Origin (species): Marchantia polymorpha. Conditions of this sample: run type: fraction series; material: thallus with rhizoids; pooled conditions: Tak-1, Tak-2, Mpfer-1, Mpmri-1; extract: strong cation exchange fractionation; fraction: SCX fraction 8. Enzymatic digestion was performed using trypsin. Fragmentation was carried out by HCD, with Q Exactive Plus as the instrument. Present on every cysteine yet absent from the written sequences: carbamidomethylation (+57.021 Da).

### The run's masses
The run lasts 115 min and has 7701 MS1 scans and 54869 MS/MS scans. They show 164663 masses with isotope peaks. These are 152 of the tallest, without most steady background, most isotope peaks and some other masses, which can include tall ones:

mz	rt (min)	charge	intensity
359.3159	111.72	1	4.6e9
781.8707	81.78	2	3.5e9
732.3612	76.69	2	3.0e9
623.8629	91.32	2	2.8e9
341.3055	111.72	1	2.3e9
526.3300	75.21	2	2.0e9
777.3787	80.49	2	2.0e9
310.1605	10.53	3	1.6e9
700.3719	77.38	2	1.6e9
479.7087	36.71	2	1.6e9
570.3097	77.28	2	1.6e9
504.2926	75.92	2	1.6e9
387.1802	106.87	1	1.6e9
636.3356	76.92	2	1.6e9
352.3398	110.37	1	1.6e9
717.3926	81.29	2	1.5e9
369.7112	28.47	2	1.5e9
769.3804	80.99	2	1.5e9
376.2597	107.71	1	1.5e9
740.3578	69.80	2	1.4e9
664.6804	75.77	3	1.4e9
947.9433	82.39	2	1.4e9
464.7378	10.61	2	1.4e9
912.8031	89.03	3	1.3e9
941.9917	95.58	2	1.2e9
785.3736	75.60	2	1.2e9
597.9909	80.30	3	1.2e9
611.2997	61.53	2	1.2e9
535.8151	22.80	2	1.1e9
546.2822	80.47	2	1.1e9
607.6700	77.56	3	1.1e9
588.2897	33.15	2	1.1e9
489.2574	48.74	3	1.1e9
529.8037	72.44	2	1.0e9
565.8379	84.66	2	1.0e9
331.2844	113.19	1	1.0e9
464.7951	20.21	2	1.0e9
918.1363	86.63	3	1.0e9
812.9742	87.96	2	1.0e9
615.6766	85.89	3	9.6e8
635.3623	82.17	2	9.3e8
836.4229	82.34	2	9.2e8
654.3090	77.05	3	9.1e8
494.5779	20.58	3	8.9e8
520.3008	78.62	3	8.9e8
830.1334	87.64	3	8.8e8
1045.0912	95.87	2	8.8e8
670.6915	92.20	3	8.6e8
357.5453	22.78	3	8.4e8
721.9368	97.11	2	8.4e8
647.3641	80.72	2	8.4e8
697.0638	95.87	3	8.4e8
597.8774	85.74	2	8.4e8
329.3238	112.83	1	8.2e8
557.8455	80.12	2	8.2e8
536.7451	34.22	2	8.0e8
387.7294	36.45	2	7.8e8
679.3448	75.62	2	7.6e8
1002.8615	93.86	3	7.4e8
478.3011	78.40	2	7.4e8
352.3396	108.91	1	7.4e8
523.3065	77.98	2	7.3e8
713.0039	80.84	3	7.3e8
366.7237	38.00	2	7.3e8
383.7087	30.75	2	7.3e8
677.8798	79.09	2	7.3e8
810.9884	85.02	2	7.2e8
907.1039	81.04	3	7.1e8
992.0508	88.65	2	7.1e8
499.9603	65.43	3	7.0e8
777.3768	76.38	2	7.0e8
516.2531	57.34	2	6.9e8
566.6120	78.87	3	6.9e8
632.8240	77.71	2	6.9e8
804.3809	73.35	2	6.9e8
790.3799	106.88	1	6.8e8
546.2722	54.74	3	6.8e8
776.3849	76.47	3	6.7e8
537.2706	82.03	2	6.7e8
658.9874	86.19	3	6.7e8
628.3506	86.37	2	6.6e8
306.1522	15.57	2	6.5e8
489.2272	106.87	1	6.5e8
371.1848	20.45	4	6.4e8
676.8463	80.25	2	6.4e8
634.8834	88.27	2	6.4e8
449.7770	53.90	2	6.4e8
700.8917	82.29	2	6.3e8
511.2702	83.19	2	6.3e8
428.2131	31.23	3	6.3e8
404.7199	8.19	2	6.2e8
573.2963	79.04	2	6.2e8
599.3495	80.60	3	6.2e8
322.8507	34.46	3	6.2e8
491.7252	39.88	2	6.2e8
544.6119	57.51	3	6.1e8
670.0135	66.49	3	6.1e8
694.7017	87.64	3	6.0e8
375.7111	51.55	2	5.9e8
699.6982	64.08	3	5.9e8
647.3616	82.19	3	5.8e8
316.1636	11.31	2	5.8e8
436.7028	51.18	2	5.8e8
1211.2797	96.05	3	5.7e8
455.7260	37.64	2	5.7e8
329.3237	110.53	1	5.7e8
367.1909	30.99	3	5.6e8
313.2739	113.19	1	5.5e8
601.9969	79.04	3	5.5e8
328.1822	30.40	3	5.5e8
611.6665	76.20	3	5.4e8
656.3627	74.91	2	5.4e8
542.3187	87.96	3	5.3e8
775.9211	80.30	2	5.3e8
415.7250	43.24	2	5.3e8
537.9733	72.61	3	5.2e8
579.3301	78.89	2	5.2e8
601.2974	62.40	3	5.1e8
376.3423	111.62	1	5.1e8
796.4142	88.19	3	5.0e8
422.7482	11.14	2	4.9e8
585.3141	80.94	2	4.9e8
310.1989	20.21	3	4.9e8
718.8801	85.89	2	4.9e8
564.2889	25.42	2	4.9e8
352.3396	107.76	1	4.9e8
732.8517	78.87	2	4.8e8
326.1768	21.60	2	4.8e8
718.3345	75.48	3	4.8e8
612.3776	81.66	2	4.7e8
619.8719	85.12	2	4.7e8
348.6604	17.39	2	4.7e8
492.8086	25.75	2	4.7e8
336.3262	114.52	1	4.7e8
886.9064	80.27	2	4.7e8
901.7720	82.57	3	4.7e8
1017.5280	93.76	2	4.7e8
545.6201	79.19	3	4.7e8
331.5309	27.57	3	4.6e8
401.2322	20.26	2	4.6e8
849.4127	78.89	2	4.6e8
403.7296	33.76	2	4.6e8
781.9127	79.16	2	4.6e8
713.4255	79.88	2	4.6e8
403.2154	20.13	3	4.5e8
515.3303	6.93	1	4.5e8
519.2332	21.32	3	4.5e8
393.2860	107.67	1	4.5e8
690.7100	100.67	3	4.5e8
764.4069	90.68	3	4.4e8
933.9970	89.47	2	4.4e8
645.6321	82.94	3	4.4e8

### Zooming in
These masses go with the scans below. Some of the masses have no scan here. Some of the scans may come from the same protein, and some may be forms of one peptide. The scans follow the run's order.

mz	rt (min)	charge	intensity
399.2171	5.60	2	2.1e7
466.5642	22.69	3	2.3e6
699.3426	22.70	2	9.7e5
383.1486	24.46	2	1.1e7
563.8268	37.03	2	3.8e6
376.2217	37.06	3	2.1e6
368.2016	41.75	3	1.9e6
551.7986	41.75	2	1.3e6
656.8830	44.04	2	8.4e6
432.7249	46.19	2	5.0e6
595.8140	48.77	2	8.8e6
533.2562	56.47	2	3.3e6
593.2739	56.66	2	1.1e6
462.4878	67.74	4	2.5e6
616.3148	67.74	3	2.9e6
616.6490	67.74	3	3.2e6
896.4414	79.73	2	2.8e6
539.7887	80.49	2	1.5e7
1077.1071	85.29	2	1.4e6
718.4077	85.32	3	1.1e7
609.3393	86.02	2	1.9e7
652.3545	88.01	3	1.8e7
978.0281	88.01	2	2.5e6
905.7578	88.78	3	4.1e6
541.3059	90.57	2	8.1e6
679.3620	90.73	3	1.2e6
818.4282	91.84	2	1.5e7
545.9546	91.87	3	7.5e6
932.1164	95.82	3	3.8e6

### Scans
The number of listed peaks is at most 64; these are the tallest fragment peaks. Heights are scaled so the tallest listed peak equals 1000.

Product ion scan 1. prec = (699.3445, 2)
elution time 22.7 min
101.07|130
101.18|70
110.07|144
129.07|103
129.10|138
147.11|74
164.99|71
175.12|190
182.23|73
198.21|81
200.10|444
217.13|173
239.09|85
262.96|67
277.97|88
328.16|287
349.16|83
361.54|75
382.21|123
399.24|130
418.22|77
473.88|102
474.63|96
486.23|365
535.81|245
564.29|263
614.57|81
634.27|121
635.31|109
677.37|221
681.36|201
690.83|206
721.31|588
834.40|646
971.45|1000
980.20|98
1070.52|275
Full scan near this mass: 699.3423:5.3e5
First choice: GAAQVHISSENER
Match probability: 99%
Close rivals: none
From: RNA helicase (Mp_5g09990, A0AAF6BGS3)
What each peak is: a2 101.07; H immonium 110.07; b2 129.07; y1 175.12; b3 200.10; b4 328.16; y8++ 486.23; b6 564.29; y5 634.27; y11++ 635.31; b7 677.37; parent-NH3++ 690.83; y6 721.31; y7 834.40; y8 971.45; y9 1070.52

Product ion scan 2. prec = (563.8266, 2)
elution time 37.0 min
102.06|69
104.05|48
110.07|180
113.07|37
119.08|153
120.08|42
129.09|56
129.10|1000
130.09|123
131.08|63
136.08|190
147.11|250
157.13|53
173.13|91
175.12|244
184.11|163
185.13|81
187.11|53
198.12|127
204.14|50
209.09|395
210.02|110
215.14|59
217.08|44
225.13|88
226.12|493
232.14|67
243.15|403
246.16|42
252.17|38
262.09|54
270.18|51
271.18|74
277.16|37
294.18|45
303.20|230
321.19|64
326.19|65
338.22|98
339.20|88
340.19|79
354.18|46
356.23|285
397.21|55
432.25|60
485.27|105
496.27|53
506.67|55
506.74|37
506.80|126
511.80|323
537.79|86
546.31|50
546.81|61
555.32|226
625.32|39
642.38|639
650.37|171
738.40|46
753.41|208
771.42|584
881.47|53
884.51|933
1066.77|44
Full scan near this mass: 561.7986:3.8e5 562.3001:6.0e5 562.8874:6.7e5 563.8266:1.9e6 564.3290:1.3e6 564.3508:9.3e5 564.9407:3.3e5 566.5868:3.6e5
First choice: NKIEPLEGVK
Match probability: 99%
Close rivals: none
From: Superoxide dismutase copper chaperone (AXG93_1670s1050, A0A176WEE0)
What each peak is: E immonium 102.06; y1-H2O 129.10; y1-NH3 130.09; y1 147.11; b2-H2O 225.13; b2-NH3 226.12; b2 243.15; y3 303.20; b3-H2O 338.22; b3-NH3 339.20; internal-IEP 340.19; b3 356.23; internal-PLEG 397.21; y4 432.25; b4 485.27; internal-PLEGV 496.27; y9++ 506.80; parent-NH3++ 555.32; y6 642.38; y7-H2O 753.41; y7 771.42; b8 881.47; y8 884.51

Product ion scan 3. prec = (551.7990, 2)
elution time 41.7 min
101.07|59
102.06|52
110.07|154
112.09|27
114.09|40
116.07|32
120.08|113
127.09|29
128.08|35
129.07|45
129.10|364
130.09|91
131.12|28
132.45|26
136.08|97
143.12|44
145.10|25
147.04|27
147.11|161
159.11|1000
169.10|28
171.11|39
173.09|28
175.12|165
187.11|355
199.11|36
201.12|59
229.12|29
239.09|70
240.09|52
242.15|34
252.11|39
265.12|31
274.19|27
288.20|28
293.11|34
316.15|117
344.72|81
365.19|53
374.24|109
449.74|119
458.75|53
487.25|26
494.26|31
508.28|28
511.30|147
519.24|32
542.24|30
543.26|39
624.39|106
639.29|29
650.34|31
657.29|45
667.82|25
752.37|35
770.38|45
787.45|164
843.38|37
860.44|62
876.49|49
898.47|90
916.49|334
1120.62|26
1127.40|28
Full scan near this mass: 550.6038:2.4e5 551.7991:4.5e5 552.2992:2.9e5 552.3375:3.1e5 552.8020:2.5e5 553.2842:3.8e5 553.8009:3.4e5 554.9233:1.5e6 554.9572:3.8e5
First choice: SVEYLHNLK
Match probability: 99%
Close rivals: none
From: Nudix hydrolase domain-containing protein (AXG93_441s1110, A0A176W2U2)
What each peak is: E immonium 102.06; H immonium 110.07; y1-H2O 129.10; y1-NH3 130.09; Y immonium 136.08; y1 147.11; a2 159.11; b2-H2O 169.10; b2 187.11; internal-VE-CO 201.12; internal-VE 229.12; internal-HN 252.11; internal-EY-CO 265.12; internal-EY 293.11; b3 316.15; internal-LHN 365.19; y3 374.24; y7-H2O++ 449.74; y7++ 458.75; y4-NH3 494.26; y8++ 508.28; y4 511.30; internal-EYLH 543.26; y5 624.39; y6 787.45; y7-H2O 898.47; y7 916.49

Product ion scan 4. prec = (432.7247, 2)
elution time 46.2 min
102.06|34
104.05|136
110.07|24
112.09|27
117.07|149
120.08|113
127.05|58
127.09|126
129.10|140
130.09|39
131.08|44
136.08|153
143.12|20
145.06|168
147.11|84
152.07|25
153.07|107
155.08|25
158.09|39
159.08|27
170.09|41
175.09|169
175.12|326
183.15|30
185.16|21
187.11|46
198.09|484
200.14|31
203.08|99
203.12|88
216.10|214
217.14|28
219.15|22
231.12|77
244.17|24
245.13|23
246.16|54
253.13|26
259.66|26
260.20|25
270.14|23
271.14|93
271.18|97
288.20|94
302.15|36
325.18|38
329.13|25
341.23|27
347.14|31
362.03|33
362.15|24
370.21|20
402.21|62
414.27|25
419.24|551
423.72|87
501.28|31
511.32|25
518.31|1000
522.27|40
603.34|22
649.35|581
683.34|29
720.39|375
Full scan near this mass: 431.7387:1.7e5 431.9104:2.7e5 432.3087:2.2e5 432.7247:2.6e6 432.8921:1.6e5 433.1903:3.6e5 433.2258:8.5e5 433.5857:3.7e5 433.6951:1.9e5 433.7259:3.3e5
First choice: GSAMVMIR
Match probability: 99%
Close rivals: none
From: Nudix hydrolase domain-containing protein (AXG93_441s1110, A0A176W2U2)
What each peak is: M immonium 104.05; R-NH3 immonium 112.09; a2 117.07; b2-H2O 127.05; internal-SA-CO 131.08; b2 145.06; y1-NH3 158.09; internal-SA 159.08; internal-AM-CO 175.09; y1 175.12; b3-H2O 198.09; internal-AM 203.08; internal-MV-CO 203.12; b3 216.10; internal-MI-CO 217.14; internal-MV 231.12; internal-MI 245.13; y4++ 259.66; y2-NH3 271.18; y2 288.20; internal-AMV 302.15; y5++ 325.18; b4-H2O 329.13; b4 347.14; internal-MVM 362.15; y3-NH3 402.21; y3 419.24; parent-H2O++ 423.72; y4-NH3 501.28; y4 518.31; y5 649.35; y6 720.39

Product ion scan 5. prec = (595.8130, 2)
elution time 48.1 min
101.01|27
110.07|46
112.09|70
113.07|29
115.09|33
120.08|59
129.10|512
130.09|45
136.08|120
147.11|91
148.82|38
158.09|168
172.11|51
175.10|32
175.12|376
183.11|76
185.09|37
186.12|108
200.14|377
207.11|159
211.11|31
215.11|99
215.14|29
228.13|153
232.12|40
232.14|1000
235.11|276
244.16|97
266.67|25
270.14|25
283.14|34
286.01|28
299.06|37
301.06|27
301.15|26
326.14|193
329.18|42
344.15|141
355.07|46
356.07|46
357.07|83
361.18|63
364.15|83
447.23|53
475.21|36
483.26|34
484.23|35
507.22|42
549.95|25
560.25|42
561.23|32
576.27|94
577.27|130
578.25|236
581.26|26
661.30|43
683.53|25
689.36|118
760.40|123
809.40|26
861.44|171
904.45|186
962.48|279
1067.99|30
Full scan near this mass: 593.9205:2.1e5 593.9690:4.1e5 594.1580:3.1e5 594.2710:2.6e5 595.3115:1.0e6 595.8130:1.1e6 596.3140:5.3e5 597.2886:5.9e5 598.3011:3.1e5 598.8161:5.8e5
First choice: NLTTAIEQSGR with an M+1 precursor
Match probability: 99%
Close rivals: none
From: Superoxide dismutase copper chaperone (AXG93_1670s1050, A0A176WEE0)
What each peak is: R-NH3 immonium 112.09; y1-NH3 158.09; y1 175.12; a2 200.14; b2-NH3 211.11; y2-NH3 215.11; internal-LT 215.14; b2 228.13; y2 232.14; b3 329.18; y4 447.23; b5-H2O 483.26; b5-NH3 484.23; y5 576.27; y6 689.36; y7 760.40; y8 861.44; y9 962.48

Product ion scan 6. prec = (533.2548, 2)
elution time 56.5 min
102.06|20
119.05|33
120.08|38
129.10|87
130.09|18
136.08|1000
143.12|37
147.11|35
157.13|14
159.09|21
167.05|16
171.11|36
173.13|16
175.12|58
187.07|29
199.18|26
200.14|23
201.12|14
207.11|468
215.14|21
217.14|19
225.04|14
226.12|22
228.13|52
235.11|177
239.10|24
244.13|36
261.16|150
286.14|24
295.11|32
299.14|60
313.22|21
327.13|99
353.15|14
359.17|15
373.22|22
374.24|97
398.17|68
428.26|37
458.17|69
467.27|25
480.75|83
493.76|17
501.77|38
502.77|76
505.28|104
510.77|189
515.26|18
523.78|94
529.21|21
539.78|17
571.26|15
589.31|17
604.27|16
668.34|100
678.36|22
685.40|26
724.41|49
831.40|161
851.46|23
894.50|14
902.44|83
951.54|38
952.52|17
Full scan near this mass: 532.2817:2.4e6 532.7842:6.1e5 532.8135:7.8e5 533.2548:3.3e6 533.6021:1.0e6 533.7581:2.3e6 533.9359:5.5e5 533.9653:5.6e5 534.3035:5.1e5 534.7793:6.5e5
First choice: YAYYMINK
Match probability: 99%
Close rivals: none
From: Nudix hydrolase domain-containing protein (AXG93_441s1110, A0A176W2U2)
What each peak is: y1-H2O 129.10; y1-NH3 130.09; Y immonium 136.08; y1 147.11; internal-IN-CO 200.14; a2 207.11; internal-IN 228.13; b2 235.11; y2-NH3 244.13; y2 261.16; internal-YM 295.11; internal-YY-CO 299.14; internal-YY 327.13; internal-MIN 359.17; y3 374.24; b3 398.17; internal-YYM 458.17; y4 505.28; internal-AYYM 529.21; y5 668.34; y6 831.40; y7 902.44

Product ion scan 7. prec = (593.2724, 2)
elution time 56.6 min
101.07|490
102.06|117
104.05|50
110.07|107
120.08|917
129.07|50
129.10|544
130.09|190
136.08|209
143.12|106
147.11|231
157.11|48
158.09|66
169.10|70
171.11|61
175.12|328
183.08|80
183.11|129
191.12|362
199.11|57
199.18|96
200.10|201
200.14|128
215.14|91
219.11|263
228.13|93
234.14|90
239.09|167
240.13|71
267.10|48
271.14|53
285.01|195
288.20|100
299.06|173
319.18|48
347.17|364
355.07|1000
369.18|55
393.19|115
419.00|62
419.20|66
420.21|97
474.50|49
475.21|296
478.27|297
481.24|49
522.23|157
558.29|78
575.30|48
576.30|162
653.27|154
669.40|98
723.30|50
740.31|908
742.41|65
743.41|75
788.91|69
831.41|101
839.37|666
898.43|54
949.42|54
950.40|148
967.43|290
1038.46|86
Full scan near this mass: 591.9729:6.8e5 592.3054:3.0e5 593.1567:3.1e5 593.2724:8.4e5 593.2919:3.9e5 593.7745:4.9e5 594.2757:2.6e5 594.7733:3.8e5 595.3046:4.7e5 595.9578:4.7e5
First choice: FAQVSMEMSR
Match probability: 99%
Close rivals: none
From: Superoxide dismutase copper chaperone (AXG93_1670s1050, A0A176WEE0)
What each peak is: Q immonium 101.07; E immonium 102.06; M immonium 104.05; F immonium 120.08; y1-H2O 157.11; y1-NH3 158.09; y1 175.12; a2 191.12; internal-AQ 200.10; internal-QV-CO 200.14; b2 219.11; internal-QV 228.13; a3 319.18; b3 347.17; y3 393.19; y8-H2O++ 475.21; y4 522.23; y5 653.27; y6 740.31; y7 839.37; y8-H2O 949.42; y8-NH3 950.40; y8 967.43; y9 1038.46

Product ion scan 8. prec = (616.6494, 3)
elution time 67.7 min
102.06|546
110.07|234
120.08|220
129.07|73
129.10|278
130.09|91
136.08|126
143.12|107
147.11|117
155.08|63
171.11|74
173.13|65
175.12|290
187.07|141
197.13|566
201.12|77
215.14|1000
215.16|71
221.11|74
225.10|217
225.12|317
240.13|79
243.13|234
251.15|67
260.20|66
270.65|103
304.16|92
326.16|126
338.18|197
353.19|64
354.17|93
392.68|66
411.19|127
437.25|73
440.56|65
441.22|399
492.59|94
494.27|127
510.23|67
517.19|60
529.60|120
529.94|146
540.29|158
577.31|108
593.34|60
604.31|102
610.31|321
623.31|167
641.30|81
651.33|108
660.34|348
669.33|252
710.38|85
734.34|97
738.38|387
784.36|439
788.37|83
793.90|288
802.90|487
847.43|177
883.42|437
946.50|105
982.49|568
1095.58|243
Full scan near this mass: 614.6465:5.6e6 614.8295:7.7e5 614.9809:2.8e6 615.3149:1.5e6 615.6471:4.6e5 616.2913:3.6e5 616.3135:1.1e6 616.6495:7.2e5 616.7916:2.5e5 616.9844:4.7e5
First choice: ELEGVSHIVVDEVHER with an M+1 precursor
Match probability: 99%
Close rivals: none
From: RNA helicase (Mp_5g09990, A0AAF6BGS3)
What each peak is: a1 102.06; H immonium 110.07; y1 175.12; internal-EG 187.07; a2 215.14; y3++ 221.11; internal-SH 225.10; b2-H2O 225.12; b2 243.13; internal-HI 251.15; y4++ 270.65; y2 304.16; y5-H2O++ 326.16; internal-SHI 338.18; b3-H2O 354.17; y6++ 392.68; b4-H2O 411.19; internal-VSHI 437.25; y3 441.22; y13+++ 492.59; y4 540.29; parent-H2O+++ 610.31; y11++ 660.34; y5 669.33; b7-H2O 734.34; y13++ 738.38; y6 784.36; y14-H2O++ 793.90; y14++ 802.90; b8-H2O 847.43; y7 883.42; b9-H2O 946.50; y8 982.49; y9 1095.58

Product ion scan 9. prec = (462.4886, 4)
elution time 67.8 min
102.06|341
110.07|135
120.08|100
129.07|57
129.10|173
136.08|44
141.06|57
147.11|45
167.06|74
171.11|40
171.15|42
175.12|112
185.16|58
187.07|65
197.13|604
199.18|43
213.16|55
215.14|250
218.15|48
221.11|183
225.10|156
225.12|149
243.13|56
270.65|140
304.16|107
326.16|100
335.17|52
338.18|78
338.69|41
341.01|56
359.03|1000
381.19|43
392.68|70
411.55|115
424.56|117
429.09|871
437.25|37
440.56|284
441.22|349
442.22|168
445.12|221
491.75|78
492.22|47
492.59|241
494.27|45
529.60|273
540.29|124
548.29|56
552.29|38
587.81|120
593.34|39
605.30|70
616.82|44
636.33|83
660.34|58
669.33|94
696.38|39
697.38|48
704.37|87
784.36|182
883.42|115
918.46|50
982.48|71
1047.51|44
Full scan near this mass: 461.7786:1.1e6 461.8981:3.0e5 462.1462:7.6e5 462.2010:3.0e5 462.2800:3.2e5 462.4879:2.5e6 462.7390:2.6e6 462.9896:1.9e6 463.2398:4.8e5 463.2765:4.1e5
First choice: ELEGVSHIVVDEVHER
Match probability: 99%
Close rivals: none
From: RNA helicase (Mp_5g09990, A0AAF6BGS3)
What each peak is: a1 102.06; H immonium 110.07; y1 175.12; internal-IV-CO 185.16; internal-EG 187.07; internal-IV 213.16; a2 215.14; y3++ 221.11; internal-SH 225.10; b2-H2O 225.12; b2 243.13; y4++ 270.65; y2 304.16; y5-H2O++ 326.16; y5++ 335.17; internal-SHI 338.18; internal-GVSH 381.19; y6++ 392.68; y10+++ 411.55; internal-VSHI 437.25; y11+++ 440.56; y3 441.22; y7++ 442.22; y8++ 491.75; y13+++ 492.59; y4 540.29; y9++ 548.29; y10++ 616.82; y11++ 660.34; y5 669.33; y6 784.36; y7 883.42; y8 982.48

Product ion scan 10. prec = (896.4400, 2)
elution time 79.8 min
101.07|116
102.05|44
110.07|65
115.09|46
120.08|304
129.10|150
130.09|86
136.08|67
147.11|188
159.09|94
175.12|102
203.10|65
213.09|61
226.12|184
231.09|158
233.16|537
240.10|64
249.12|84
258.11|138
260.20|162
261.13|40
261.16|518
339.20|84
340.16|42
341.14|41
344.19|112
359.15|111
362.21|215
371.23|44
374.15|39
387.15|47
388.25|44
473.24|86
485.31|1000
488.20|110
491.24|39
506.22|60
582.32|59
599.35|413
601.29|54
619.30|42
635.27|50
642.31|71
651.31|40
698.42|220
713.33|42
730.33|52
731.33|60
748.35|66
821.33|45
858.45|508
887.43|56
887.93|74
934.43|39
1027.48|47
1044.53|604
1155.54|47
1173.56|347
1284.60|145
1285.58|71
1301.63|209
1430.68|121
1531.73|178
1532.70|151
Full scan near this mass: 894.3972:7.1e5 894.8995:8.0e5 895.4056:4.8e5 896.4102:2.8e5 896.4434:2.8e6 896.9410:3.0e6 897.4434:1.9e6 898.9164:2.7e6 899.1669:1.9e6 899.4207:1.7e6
First choice: IFTEQEWCVNPQLK
Match probability: 99%
Close rivals: none
From: Nudix hydrolase domain-containing protein (AXG93_441s1110, A0A176W2U2)
What each peak is: Q immonium 101.07; E immonium 102.05; F immonium 120.08; y1-H2O 129.10; y1-NH3 130.09; y1 147.11; W immonium 159.09; internal-TE-CO 203.10; internal-TE-H2O 213.09; internal-PQ 226.12; internal-TE 231.09; a2 233.16; internal-EQ-H2O 240.10; internal-FT 249.12; internal-EQ 258.11; y2 260.20; b2 261.16; internal-PQL 339.20; internal-NPQ 340.16; internal-TEQ-H2O 341.14; b3-H2O 344.19; internal-TEQ 359.15; b3 362.21; y3-NH3 371.23; internal-CVN 374.15; internal-EQE 387.15; y3 388.25; b4-H2O 473.24; y4 485.31; internal-TEQE 488.20; internal-FTEQ 506.22; y5-NH3 582.32; y5 599.35; b5-H2O 601.29; b5 619.30; y10-H2O++ 642.31; y6 698.42; b6-H2O 730.33; b6 748.35; y7 858.45; parent-H2O++ 887.43; parent-NH3++ 887.93; b7 934.43; y8 1044.53; y9 1173.56; y10-NH3 1284.60; y10 1301.63; y11 1430.68

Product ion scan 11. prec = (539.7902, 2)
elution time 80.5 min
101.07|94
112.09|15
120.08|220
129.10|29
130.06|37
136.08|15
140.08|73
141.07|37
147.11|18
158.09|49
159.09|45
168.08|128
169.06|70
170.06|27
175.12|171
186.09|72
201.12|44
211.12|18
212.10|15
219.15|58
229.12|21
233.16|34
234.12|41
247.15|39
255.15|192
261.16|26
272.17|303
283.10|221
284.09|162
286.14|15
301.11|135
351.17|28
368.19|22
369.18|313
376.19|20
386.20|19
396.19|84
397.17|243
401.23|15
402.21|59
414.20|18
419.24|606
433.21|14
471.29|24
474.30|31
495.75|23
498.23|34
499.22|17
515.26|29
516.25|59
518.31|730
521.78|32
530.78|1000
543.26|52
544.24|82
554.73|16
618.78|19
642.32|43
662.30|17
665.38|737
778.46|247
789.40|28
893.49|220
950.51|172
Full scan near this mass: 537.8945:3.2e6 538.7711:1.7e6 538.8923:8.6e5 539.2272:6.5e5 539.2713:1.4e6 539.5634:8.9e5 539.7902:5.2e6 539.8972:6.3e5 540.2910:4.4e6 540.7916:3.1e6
First choice: QGDLFVFPR
Match probability: 99%
Close rivals: none
From: Germin-like protein (AXG93_4346s1190, A0A176WSS2)
What each peak is: a1 101.07; R-NH3 immonium 112.09; F immonium 120.08; a2 158.09; b2-H2O 168.08; b2-NH3 169.06; y1 175.12; b2 186.09; internal-DL-CO 201.12; internal-FV-CO 219.15; internal-DL 229.12; internal-LF-CO 233.16; internal-FV 247.15; y2-NH3 255.15; internal-LF 261.16; y2 272.17; b3-H2O 283.10; b3-NH3 284.09; internal-GDL 286.14; b3 301.11; internal-DLF 376.19; a4 386.20; b4-H2O 396.19; b4-NH3 397.17; y3-H2O 401.23; y3-NH3 402.21; b4 414.20; y3 419.24; internal-GDLF 433.21; y4 518.31; parent-H2O++ 530.78; b5-H2O 543.26; b5-NH3 544.24; b6-H2O 642.32; y5 665.38; y6 778.46; b7-H2O 789.40; y7 893.49; y8 950.51

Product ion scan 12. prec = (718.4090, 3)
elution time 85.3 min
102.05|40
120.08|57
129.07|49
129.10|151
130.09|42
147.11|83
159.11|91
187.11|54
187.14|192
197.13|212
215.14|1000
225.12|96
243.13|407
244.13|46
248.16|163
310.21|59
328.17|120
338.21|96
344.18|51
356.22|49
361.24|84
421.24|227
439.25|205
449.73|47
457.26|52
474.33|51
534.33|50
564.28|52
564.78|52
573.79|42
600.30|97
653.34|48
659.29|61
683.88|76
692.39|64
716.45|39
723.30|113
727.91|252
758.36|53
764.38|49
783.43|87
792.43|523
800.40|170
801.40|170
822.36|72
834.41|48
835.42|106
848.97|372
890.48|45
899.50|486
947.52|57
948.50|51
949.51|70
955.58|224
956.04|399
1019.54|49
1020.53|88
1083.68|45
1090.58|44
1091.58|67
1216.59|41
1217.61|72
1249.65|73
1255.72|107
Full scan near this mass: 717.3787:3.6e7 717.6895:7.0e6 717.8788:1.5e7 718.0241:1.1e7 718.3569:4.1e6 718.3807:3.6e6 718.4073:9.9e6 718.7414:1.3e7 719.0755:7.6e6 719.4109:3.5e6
First choice: EILTIEAQGDKPAALELLTK
Match probability: 99%
Close rivals: none
From: Nudix hydrolase domain-containing protein (AXG93_441s1110, A0A176W2U2)
What each peak is: a1 102.05; y1-H2O 129.10; y1-NH3 130.09; y1 147.11; a2 215.14; b2-H2O 225.12; b2 243.13; internal-DK 244.13; y2 248.16; b3-H2O 338.21; internal-TIE 344.18; b3 356.22; y3 361.24; b4-H2O 439.25; b4 457.26; y4 474.33; y13-NH3++ 683.88; y13++ 692.39; y6 716.45; y14++ 727.91; y15-H2O++ 783.43; y15++ 792.43; y16++ 848.97; y17++ 899.50; y18-NH3++ 947.52; y9 955.58; y18++ 956.04; y10 1083.68; y12 1255.72

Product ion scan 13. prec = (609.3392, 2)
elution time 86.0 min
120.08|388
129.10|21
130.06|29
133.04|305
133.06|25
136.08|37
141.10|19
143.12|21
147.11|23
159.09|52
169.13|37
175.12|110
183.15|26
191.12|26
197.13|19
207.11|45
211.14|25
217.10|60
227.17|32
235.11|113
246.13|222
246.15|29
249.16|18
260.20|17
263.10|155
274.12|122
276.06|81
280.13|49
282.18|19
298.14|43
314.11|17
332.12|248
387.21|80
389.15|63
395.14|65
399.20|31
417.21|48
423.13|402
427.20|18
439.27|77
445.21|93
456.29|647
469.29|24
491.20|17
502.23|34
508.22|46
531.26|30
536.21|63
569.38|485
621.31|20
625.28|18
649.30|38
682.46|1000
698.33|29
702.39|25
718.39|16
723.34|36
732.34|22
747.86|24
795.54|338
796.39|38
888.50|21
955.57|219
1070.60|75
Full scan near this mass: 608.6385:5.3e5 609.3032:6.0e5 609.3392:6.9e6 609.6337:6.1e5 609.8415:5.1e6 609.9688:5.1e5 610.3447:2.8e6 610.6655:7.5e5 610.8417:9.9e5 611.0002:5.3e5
First choice: FDCILLPIAR
Match probability: 99%
Close rivals: none
From: Nudix hydrolase domain-containing protein (AXG93_441s1110, A0A176W2U2)
What each peak is: F immonium 120.08; C(cam) immonium 133.04; y1 175.12; internal-LP-CO 183.15; internal-LP 211.14; internal-IL 227.17; a2 235.11; internal-CI-CO 246.13; y2 246.15; b2 263.10; internal-CI 274.12; internal-DC 276.06; internal-PIA 282.18; internal-CIL 387.21; internal-DCI 389.15; a3 395.14; b3 423.13; y4-NH3 439.27; y4 456.29; internal-DCIL 502.23; a4 508.22; b4 536.21; y5 569.38; a5 621.31; b5 649.30; y6 682.46; y7 795.54; y8 955.57; y9 1070.60

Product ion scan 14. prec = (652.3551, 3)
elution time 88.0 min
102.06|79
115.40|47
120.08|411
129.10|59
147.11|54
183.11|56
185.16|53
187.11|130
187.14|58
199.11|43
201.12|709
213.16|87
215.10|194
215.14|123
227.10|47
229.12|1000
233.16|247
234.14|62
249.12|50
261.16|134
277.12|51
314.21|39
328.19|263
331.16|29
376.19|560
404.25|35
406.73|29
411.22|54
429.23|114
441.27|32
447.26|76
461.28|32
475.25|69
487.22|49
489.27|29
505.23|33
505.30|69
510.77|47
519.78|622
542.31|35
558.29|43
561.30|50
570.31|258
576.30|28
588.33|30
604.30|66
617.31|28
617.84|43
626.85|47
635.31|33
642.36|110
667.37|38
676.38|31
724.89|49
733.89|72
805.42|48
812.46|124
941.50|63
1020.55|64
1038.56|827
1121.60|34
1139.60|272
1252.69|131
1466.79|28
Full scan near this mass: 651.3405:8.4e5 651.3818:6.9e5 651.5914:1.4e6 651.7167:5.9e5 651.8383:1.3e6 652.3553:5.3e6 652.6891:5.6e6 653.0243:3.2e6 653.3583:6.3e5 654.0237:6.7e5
First choice: VEFLDVLTPEGLHTGLSK
Match probability: 99%
Close rivals: none
From: Nudix hydrolase domain-containing protein (AXG93_441s1110, A0A176W2U2)
What each peak is: E immonium 102.06; F immonium 120.08; y1-H2O 129.10; y1 147.11; internal-VL-CO 185.16; internal-DV-CO 187.11; internal-LT-CO 187.14; internal-TP 199.11; a2 201.12; internal-VL 213.16; internal-DV 215.10; internal-LT 215.14; internal-PE 227.10; b2 229.12; internal-FL-CO 233.16; y2 234.14; internal-EF-CO 249.12; internal-FL 261.16; internal-EF 277.12; internal-VLT 314.21; internal-LDV 328.19; b3 376.19; y4 404.25; y8++ 406.73; internal-DVLT 429.23; internal-LDVL 441.27; a4 461.28; internal-FLDV 475.25; b4 489.27; internal-EFLD 505.23; y5 505.30; y10-H2O++ 510.77; y10++ 519.78; y11-H2O++ 561.30; y11++ 570.31; a5 576.30; b5 604.30; y12-H2O++ 617.84; y12++ 626.85; y6 642.36; y13-H2O++ 667.37; y13++ 676.38; y14-H2O++ 724.89; y14++ 733.89; y8 812.46; y9 941.50; y10-H2O 1020.55; y10 1038.56; y11-H2O 1121.60; y11 1139.60; y12 1252.69; y14 1466.79

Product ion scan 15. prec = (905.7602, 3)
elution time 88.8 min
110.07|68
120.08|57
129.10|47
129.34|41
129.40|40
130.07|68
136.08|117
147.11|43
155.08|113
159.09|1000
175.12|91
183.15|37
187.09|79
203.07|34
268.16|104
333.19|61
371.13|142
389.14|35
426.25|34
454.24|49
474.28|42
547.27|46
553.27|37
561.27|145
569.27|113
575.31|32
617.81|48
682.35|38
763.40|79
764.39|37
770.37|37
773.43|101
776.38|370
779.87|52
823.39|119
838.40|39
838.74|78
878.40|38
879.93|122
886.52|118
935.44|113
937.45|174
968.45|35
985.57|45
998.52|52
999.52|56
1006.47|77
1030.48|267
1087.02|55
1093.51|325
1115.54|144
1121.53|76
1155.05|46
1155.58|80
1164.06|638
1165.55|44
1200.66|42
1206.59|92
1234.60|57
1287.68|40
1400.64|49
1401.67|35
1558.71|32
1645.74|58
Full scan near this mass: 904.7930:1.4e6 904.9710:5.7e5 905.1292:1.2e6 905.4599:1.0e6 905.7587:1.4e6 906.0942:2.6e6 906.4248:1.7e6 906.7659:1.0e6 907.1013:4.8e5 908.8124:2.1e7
First choice: DSWPGLWDISSAGHISAGDTSLESAR
Match probability: 99%
Close rivals: none
From: Nudix hydrolase domain-containing protein (AXG93_441s1110, A0A176W2U2)
What each peak is: H immonium 110.07; internal-PG 155.08; W immonium 159.09; y1 175.12; b2 203.07; internal-PGL 268.16; y3 333.19; b3-H2O 371.13; b3 389.14; internal-WPGL 454.24; internal-PGLWD 569.27; y5 575.31; internal-PGLWDI 682.35; y7 763.40; y23+++ 776.38; y16++ 779.87; y17++ 823.39; y24+++ 838.40; y8 878.40; y18++ 879.93; y9 935.44; y19++ 937.45; y10 1006.47; y20++ 1030.48; y21++ 1087.02; y11 1093.51; y22++ 1115.54; y23-H2O++ 1155.05; y23++ 1164.06; y12 1206.59

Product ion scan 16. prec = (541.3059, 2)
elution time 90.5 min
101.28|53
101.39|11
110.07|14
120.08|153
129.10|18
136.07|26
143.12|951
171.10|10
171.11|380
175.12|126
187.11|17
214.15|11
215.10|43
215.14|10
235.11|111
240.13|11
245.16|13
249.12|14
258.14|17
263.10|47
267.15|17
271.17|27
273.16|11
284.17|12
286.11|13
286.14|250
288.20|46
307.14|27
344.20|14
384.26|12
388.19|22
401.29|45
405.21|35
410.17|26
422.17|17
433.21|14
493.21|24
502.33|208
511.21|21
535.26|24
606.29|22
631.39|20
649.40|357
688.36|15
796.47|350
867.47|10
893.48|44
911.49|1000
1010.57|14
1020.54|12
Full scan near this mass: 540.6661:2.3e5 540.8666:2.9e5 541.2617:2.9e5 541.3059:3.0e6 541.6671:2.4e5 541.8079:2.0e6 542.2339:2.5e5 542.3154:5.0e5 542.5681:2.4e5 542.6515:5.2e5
First choice: AVDFFTLIR
Match probability: 99%
Close rivals: none
From: Nudix hydrolase domain-containing protein (AXG93_441s1110, A0A176W2U2)
What each peak is: F immonium 120.08; a2 143.12; b2 171.11; y1 175.12; internal-VD-CO 187.11; internal-VD 215.10; internal-TL 215.14; internal-DF-CO 235.11; internal-FT 249.12; a3 258.14; internal-DF 263.10; y2-NH3 271.17; b3 286.14; y2 288.20; y3-NH3 384.26; y3 401.29; a4 405.21; internal-DFF 410.17; b4 433.21; y4 502.33; internal-DFFT 511.21; y5-H2O 631.39; y5 649.40; y6 796.47; y7-H2O 893.48; y7 911.49; y8 1010.57

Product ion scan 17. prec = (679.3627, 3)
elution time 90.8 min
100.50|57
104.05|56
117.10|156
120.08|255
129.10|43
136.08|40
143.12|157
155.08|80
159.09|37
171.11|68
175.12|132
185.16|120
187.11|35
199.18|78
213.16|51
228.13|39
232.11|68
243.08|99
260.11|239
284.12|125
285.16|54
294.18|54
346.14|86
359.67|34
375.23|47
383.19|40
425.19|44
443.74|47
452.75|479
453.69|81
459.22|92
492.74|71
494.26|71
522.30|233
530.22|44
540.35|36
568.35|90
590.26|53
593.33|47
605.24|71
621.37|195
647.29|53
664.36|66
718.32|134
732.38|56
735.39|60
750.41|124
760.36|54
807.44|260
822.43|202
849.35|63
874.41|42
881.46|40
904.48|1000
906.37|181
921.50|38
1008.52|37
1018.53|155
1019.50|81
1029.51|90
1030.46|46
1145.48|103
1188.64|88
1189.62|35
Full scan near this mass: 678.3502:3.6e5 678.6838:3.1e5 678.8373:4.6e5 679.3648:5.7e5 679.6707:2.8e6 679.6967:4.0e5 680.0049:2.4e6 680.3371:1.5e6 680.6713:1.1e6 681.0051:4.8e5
First choice: LIGQGVPSEFSVSAAVAEFK
Match probability: 99%
Close rivals: none
From: Superoxide dismutase copper chaperone (AXG93_1670s1050, A0A176WEE0)
What each peak is: F immonium 120.08; y1-H2O 129.10; a2 199.18; internal-QGV 285.16; y2 294.18; y9-NH3++ 452.75; y4 494.26; a6 540.35; b6 568.35; y5 593.33; y6 664.36; y7 735.39; y8 822.43; b9 881.46; y9-NH3 904.48; y9 921.50; y10 1008.52
Likely also present: VCPTM[Oxidation]LMGLNPGEVFTVR, 3+, precursor 679.67. Ions: y1 175.12; b2 260.11; y3 375.23; y4 522.30; b5 605.24; y5 621.37; b6 718.32; y6 750.41; y7 807.44; y9 1018.53; y11 1188.64

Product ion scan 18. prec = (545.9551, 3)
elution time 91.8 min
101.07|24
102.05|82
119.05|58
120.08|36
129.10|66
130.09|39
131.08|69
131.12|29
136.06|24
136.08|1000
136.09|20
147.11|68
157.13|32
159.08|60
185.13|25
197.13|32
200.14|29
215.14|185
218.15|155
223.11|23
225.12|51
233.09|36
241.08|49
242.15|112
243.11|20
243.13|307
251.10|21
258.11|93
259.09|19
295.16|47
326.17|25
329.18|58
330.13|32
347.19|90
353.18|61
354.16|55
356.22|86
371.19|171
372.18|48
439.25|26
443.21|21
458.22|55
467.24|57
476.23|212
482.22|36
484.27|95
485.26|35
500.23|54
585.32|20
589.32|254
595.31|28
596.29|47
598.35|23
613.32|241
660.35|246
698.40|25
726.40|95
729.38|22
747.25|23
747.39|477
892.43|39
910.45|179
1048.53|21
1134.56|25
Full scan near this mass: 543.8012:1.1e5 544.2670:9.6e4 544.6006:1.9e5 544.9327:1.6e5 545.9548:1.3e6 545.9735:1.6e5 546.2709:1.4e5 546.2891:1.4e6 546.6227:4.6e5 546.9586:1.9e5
First choice: LELQELYSAIEEAK
Match probability: 99%
Close rivals: none
From: Nudix hydrolase domain-containing protein (AXG93_441s1110, A0A176W2U2)
What each peak is: Q immonium 101.07; E immonium 102.05; y1-H2O 129.10; y1-NH3 130.09; internal-SA-CO 131.08; Y immonium 136.08; y1 147.11; internal-AI-CO 157.13; internal-SA 159.08; internal-AI 185.13; y2-H2O 200.14; a2 215.14; y2 218.15; internal-YS-CO 223.11; b2-H2O 225.12; internal-YS-H2O 233.09; internal-EE-H2O 241.08; internal-LQ 242.15; b2 243.13; internal-YS 251.10; internal-QE 258.11; internal-EE 259.09; y5++ 295.16; y3-H2O 329.18; internal-EEA 330.13; y3 347.19; internal-ELQ-H2O 353.18; internal-IEE-H2O 354.16; b3 356.22; internal-ELQ 371.19; internal-IEE 372.18; internal-AIEE 443.21; y4-H2O 458.22; b4-NH3 467.24; y4 476.23; b4 484.27; internal-ELQE 500.23; a5 585.32; y5 589.32; b5-H2O 595.31; b5-NH3 596.29; b5 613.32; y6 660.35; a6 698.40; b6 726.40; y7-H2O 729.38; y7 747.39; y8-H2O 892.43; y8 910.45; y10-H2O 1134.56

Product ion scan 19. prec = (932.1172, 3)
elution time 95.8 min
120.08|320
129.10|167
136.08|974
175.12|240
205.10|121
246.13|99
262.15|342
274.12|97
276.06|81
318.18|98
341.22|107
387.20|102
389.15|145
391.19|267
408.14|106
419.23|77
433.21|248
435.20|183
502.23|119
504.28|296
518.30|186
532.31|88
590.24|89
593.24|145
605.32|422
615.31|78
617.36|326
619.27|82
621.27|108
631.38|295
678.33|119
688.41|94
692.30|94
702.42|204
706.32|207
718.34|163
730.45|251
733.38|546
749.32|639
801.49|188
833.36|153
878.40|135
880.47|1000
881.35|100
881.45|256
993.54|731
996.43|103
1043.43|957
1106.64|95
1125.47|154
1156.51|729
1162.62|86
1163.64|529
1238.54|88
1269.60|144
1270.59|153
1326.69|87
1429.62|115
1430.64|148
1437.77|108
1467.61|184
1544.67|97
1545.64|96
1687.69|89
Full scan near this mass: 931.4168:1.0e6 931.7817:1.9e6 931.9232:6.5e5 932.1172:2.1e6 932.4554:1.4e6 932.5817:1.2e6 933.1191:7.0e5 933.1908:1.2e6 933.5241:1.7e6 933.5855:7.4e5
First choice: KDPDYVDYELDGGYGLLFQTIESR with an M+1 precursor
Match probability: 99%
Close rivals: none
From: Nudix hydrolase domain-containing protein (AXG93_441s1110, A0A176W2U2)
What each peak is: F immonium 120.08; Y immonium 136.08; y1 175.12; y2 262.15; y3 391.19; internal-DYE 408.14; y4 504.28; internal-PDYVD 590.24; y5 605.32; b5 619.27; b6 718.34; y6 733.38; b7 833.36; y8 993.54; b8 996.43; b9 1125.47; y10 1163.64; b10 1238.54; y11 1326.69; b13 1467.61; b15 1687.69

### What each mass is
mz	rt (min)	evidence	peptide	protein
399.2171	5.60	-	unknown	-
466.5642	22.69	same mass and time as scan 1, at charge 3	GAAQVHISSENER	RNA helicase (A0AAF6BGS3)
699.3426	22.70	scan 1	GAAQVHISSENER	RNA helicase (A0AAF6BGS3)
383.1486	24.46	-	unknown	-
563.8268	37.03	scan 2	NKIEPLEGVK	Superoxide dismutase copper chaperone (A0A176WEE0)
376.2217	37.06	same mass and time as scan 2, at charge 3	NKIEPLEGVK	Superoxide dismutase copper chaperone (A0A176WEE0)
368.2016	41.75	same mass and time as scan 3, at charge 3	SVEYLHNLK	Nudix hydrolase domain-containing protein (A0A176W2U2)
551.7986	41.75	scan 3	SVEYLHNLK	Nudix hydrolase domain-containing protein (A0A176W2U2)
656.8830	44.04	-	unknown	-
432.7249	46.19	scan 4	GSAMVMIR	Nudix hydrolase domain-containing protein (A0A176W2U2)
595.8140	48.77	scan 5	NLTTAIEQSGR with an M+1 precursor	Superoxide dismutase copper chaperone (A0A176WEE0)
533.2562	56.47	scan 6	YAYYMINK	Nudix hydrolase domain-containing protein (A0A176W2U2)
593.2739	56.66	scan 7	FAQVSMEMSR	Superoxide dismutase copper chaperone (A0A176WEE0)
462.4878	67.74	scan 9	ELEGVSHIVVDEVHER	RNA helicase (A0AAF6BGS3)
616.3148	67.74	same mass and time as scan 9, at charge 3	ELEGVSHIVVDEVHER	RNA helicase (A0AAF6BGS3)
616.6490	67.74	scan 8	ELEGVSHIVVDEVHER with an M+1 precursor	RNA helicase (A0AAF6BGS3)
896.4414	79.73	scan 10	IFTEQEWCVNPQLK	Nudix hydrolase domain-containing protein (A0A176W2U2)
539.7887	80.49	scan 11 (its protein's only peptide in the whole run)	QGDLFVFPR	Germin-like protein (A0A176WSS2) (rests on one peptide)
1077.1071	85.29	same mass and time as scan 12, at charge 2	EILTIEAQGDKPAALELLTK	Nudix hydrolase domain-containing protein (A0A176W2U2)
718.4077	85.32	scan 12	EILTIEAQGDKPAALELLTK	Nudix hydrolase domain-containing protein (A0A176W2U2)
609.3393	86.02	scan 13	FDCILLPIAR	Nudix hydrolase domain-containing protein (A0A176W2U2)
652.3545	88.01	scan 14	VEFLDVLTPEGLHTGLSK	Nudix hydrolase domain-containing protein (A0A176W2U2)
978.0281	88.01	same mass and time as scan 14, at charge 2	VEFLDVLTPEGLHTGLSK	Nudix hydrolase domain-containing protein (A0A176W2U2)
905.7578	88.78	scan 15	DSWPGLWDISSAGHISAGDTSLESAR	Nudix hydrolase domain-containing protein (A0A176W2U2)
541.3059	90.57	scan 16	AVDFFTLIR	Nudix hydrolase domain-containing protein (A0A176W2U2)
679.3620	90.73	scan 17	LIGQGVPSEFSVSAAVAEFK	Superoxide dismutase copper chaperone (A0A176WEE0)
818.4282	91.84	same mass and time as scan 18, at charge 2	LELQELYSAIEEAK	Nudix hydrolase domain-containing protein (A0A176W2U2)
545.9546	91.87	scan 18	LELQELYSAIEEAK	Nudix hydrolase domain-containing protein (A0A176W2U2)
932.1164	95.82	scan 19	KDPDYVDYELDGGYGLLFQTIESR with an M+1 precursor	Nudix hydrolase domain-containing protein (A0A176W2U2)

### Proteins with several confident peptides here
- Scans 1, 8 and 9: 2 peptides of RNA helicase (Mp_5g09990, A0AAF6BGS3). These scans cover residues 31-43 and 917-932 of its 1646 residues.
- Scans 2, 5, 7 and 17: 4 peptides of Superoxide dismutase copper chaperone (AXG93_1670s1050, A0A176WEE0). These scans cover residues 176-185, 206-216, 220-239 and 249-258 of its 390 residues.
- Scans 3, 4, 6, 10, 12, 13, 14, 15, 16, 18 and 19: 11 peptides of Nudix hydrolase domain-containing protein (AXG93_441s1110, A0A176W2U2). These scans cover residues 2-19, 56-81, 161-184, 236-249, 266-273, 350-358, 373-381, 539-546, 553-562, 607-620 and 708-727 of its 771 residues.